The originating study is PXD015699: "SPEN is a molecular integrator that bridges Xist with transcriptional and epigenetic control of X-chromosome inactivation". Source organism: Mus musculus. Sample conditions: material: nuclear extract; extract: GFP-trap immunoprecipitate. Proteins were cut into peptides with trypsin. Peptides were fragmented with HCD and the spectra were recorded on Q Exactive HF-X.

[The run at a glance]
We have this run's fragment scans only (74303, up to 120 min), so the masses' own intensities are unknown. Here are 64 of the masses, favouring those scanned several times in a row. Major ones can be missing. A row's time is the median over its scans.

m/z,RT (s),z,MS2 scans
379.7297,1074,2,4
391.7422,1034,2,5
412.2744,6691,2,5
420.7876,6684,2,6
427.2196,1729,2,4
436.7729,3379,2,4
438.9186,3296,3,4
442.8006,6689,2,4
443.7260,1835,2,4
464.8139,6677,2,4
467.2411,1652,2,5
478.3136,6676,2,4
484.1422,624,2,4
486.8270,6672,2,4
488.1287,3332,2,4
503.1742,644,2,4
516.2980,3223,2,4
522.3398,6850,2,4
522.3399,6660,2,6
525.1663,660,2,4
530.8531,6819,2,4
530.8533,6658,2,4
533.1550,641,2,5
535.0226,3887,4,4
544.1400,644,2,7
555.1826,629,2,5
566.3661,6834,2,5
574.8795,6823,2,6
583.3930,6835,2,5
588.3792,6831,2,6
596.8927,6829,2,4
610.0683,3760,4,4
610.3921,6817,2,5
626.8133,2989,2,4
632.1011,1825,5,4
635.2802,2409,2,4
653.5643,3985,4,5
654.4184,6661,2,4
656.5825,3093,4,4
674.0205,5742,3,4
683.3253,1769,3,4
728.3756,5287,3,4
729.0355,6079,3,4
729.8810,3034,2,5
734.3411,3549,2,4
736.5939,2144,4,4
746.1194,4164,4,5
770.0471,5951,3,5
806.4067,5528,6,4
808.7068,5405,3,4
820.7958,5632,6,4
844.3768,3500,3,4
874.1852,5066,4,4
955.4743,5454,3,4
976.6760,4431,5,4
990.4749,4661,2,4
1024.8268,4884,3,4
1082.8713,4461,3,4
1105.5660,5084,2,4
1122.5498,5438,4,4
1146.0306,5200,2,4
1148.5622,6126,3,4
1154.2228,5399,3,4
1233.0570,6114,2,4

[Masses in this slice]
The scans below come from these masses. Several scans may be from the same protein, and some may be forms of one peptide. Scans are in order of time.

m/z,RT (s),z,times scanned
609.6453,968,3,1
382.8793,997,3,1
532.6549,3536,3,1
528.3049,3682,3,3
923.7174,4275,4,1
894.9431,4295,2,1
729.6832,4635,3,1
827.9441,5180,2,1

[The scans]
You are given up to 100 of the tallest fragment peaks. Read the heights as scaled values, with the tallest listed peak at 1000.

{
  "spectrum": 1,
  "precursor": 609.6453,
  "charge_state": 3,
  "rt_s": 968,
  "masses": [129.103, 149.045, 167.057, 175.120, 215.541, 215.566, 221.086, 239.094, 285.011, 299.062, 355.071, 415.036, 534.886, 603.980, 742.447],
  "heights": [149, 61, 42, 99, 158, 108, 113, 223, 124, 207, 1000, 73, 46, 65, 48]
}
Candidates, best first: no confident match

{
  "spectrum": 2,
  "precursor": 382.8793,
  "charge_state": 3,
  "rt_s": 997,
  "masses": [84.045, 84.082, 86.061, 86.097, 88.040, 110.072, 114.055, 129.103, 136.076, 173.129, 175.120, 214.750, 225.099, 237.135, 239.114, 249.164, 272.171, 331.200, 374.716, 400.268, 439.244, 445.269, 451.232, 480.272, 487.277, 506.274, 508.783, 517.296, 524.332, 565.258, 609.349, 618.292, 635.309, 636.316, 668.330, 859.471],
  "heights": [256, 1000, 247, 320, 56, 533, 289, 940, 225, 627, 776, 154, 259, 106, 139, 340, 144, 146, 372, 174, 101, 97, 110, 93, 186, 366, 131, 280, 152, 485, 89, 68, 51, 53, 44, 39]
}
Candidates, best first: unknown

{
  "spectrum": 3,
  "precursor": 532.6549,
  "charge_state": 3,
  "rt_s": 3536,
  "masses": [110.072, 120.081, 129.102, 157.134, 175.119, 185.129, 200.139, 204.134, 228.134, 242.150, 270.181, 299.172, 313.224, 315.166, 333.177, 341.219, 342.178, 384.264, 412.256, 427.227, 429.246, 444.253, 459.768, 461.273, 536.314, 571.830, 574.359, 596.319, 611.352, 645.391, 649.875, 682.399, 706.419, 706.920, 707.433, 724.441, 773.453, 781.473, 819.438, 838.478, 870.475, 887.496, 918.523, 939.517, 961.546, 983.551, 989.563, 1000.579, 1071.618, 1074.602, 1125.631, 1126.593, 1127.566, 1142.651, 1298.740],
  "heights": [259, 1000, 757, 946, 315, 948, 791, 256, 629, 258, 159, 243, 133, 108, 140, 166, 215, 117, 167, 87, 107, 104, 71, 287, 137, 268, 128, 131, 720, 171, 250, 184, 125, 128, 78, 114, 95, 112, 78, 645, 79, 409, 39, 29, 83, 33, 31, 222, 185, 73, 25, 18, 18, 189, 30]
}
Candidates, best first:
  IALGVAAINQAIKEGK (very high, 99%)
Protein: IQ motif containing GTPase activating protein 3 (Iqgap3, F8VQ29)
Peak identities: [(129.102, "y1-H2O"), (157.134, "a2"), (185.129, "b2"), (204.134, "y2"), (228.134, "internal GVA"), (242.150, "internal ALG"), (270.181, "internal LGV"), (299.172, "internal AIN"), (313.224, "internal AIK"), (315.166, "y3-H2O"), (333.177, "y3"), (341.219, "internal ALGV"), (444.253, "y8 2+"), (461.273, "y4"), (536.314, "y10 2+"), (571.830, "y11 2+"), (574.359, "y5"), (645.391, "y6"), (649.875, "y13 2+"), (706.419, "y14 2+"), (706.920, "y14 2+ iso1"), (773.453, "y7"), (870.475, "y8-NH3"), (887.496, "y8"), (983.551, "y9-NH3"), (1000.579, "y9"), (1071.618, "y10"), (1125.631, "y11-NH3"), (1142.651, "y11"), (1298.740, "y13")]
Apparently also in the isolation window: GAFEAMAHVASLVHR, 3+, precursor 532.61. Ions: y1 175.119, y6 682.399, y7 781.473, y8 918.523, y9 989.563

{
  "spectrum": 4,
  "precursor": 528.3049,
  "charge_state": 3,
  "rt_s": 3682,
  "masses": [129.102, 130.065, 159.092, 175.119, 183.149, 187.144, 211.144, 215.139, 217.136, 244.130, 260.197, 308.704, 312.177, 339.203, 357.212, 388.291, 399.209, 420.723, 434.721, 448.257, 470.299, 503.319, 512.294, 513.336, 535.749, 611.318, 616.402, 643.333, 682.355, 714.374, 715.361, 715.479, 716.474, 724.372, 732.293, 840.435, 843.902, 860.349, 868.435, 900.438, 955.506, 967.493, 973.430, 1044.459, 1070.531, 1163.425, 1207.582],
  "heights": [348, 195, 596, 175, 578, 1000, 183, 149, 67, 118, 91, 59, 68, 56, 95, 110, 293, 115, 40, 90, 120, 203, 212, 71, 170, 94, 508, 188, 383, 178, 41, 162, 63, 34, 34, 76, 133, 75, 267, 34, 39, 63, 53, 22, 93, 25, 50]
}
Candidates, best first: unassigned

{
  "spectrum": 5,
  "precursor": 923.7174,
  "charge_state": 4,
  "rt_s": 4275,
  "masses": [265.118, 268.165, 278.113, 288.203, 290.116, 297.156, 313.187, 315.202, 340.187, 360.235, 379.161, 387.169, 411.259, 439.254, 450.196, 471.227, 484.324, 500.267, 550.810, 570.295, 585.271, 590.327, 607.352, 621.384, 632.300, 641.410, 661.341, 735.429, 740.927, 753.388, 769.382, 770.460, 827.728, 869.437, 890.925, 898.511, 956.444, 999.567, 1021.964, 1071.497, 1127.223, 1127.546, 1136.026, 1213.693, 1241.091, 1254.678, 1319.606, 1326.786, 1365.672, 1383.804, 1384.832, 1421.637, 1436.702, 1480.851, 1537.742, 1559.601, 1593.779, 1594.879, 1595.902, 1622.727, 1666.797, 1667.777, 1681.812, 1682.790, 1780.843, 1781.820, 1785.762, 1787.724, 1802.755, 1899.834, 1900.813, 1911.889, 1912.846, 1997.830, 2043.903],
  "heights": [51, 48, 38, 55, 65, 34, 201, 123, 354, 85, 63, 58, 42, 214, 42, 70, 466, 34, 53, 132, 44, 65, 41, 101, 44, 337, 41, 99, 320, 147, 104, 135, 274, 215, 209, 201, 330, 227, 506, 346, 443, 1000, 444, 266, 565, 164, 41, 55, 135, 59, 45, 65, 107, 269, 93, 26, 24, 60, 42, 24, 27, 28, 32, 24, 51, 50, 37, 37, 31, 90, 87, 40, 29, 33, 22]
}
Candidates, best first:
  LAQPPEFYEEAKLDDTSYNPGLLTTQEPAIGKR (high, 90%)
Protein: Junctional cadherin 5-associated protein (Jcad, Q5DTX6)
Peak identities: [(268.165, "internal PGL"), (297.156, "internal AQP"), (313.187, "b3"), (360.235, "y3"), (471.227, "internal PPEF"), (550.810, "y10 2+"), (607.352, "y11 2+"), (641.410, "y6"), (740.927, "y14 2+"), (770.460, "y7"), (898.511, "y8"), (999.567, "y9"), (1127.223, "y30 3+"), (1213.693, "y11"), (1326.786, "y12"), (1383.804, "y13"), (1480.851, "y14"), (1594.879, "y15"), (1666.797, "b30 2+"), (1681.812, "y30-NH3 2+")]
Apparently also in the isolation window: SAMPIEVMMNETAQQNMENHPVIR, 3+, precursor 924.10. Ions: y2 288.203, b3 290.116, b4 387.169, y4 484.324, y5 621.384, y6 735.429, y11 1365.672, y12 1436.702, y15 1780.843, y16 1911.889

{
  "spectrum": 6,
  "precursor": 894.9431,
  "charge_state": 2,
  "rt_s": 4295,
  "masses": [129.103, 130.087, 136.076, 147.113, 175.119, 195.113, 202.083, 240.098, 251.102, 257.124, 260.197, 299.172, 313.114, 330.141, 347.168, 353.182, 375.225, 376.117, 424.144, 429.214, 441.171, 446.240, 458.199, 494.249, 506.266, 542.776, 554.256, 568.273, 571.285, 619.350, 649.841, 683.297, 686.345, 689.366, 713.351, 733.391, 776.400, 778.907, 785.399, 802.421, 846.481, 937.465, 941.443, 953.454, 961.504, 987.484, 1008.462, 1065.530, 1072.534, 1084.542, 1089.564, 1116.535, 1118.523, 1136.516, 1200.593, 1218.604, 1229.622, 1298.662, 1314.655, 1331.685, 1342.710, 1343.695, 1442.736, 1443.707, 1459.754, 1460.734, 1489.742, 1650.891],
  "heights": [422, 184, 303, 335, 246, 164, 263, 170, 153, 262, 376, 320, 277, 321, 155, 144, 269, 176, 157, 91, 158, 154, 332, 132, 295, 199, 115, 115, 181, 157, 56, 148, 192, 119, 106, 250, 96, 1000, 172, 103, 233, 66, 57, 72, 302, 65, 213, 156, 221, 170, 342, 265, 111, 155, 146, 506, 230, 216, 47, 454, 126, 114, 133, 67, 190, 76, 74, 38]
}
Candidates, best first:
  SNQQLEQDLNLMDIK (very high, 99%)
Protein: IQ motif containing GTPase activating protein 3 (Iqgap3, F8VQ29)
Peak identities: [(129.103, "y1-H2O"), (130.087, "y1-NH3"), (147.113, "y1"), (202.083, "b2"), (257.124, "internal QQ"), (260.197, "y2"), (313.114, "b3-NH3"), (330.141, "b3"), (375.225, "y3"), (441.171, "b4-NH3"), (458.199, "b4"), (506.266, "y4"), (554.256, "b5-NH3"), (571.285, "b5"), (619.350, "y5"), (683.297, "b6-NH3"), (733.391, "y6"), (785.399, "y13-H2O 2+"), (846.481, "y7"), (961.504, "y8"), (1072.534, "y9-NH3"), (1089.564, "y9"), (1200.593, "y10-H2O"), (1218.604, "y10"), (1314.655, "y11-NH3"), (1331.685, "y11"), (1459.754, "y12")]

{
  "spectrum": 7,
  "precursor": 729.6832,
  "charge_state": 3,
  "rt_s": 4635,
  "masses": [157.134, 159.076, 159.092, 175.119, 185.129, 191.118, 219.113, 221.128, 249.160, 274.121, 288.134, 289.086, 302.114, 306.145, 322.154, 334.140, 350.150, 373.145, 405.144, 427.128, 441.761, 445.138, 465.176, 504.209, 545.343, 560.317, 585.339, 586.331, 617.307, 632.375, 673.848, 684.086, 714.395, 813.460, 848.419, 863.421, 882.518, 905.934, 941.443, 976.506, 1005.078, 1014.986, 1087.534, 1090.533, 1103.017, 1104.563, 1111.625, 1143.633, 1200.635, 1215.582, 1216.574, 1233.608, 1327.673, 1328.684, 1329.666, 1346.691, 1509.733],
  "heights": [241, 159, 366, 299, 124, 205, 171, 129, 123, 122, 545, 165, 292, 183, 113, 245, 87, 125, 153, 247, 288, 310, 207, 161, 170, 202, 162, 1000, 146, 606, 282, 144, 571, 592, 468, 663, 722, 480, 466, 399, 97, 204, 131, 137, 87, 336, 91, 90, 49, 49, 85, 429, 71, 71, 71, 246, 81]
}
Candidates, best first:
  GTFADWYLEQLTSDREQK (very high, 99%)
Protein: IQ motif containing GTPase activating protein 3 (Iqgap3, F8VQ29)
Peak identities: [(159.076, "b2"), (159.092, "imm(W)"), (191.118, "internal FA-CO"), (219.113, "internal FA"), (274.121, "internal DW-CO"), (288.134, "b3-H2O"), (302.114, "internal DW"), (306.145, "b3"), (322.154, "internal WY-CO"), (334.140, "internal FAD"), (350.150, "internal WY"), (465.176, "internal DWY"), (560.317, "y4"), (617.307, "y10 2+"), (673.848, "y11 2+"), (848.419, "y13 2+"), (863.421, "y7"), (905.934, "y14 2+"), (941.443, "y15 2+"), (976.506, "y8"), (1014.986, "y16 2+"), (1087.534, "y9-NH3"), (1104.563, "y9"), (1216.574, "y10-NH3"), (1233.608, "y10"), (1328.684, "y11-H2O"), (1329.666, "y11-NH3"), (1346.691, "y11")]

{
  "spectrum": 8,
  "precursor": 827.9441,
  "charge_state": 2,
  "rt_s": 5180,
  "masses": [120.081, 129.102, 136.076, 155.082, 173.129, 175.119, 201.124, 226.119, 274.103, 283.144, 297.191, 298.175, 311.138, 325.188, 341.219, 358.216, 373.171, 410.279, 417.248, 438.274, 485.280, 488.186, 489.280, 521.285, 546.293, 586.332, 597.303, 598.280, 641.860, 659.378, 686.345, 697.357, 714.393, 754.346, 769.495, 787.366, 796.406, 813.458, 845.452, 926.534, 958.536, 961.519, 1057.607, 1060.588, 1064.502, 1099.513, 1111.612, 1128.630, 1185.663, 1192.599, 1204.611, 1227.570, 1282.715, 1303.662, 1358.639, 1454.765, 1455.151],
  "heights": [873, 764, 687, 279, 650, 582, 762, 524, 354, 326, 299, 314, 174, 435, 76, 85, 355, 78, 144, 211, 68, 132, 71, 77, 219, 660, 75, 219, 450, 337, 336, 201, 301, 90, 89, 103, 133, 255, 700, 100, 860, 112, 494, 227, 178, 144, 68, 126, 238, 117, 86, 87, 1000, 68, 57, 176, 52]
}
Candidates, best first:
  VTGDPGAVLWLEEIR (very high, 99%)
Protein: IQ motif containing GTPase activating protein 3 (Iqgap3, F8VQ29)
Peak identities: [(155.082, "internal PG"), (173.129, "a2"), (175.119, "y1"), (201.124, "b2"), (226.119, "internal PGA"), (274.103, "internal TGD"), (325.188, "internal PGAV"), (341.219, "internal GAVL"), (373.171, "b4"), (417.248, "y3"), (438.274, "internal PGAVL"), (546.293, "y4"), (598.280, "b7"), (641.860, "y11 2+"), (659.378, "y5"), (697.357, "b8"), (845.452, "y6"), (958.536, "y7"), (1057.607, "y8"), (1111.612, "y9-NH3"), (1128.630, "y9"), (1185.663, "y10"), (1282.715, "y11"), (1454.765, "y13")]

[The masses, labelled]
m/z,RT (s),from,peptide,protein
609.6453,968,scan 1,unlabelled,-
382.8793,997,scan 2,unlabelled,-
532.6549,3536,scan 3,IALGVAAINQAIKEGK,Iqgap3
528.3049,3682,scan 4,unlabelled,-
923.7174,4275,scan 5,LAQPPEFYEEAKLDDTSYNPGLLTTQEPAIGKR,Jcad
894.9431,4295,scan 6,SNQQLEQDLNLMDIK,Iqgap3
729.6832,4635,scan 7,GTFADWYLEQLTSDREQK,Iqgap3
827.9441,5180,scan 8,VTGDPGAVLWLEEIR,Iqgap3

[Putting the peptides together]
- Scans 3, 6, 7 and 8: 4 peptides of IQ motif containing GTPase activating protein 3 (Iqgap3, F8VQ29). These scans cover residues 328-345, 580-594, 610-625 and 888-902 of its 1632 residues.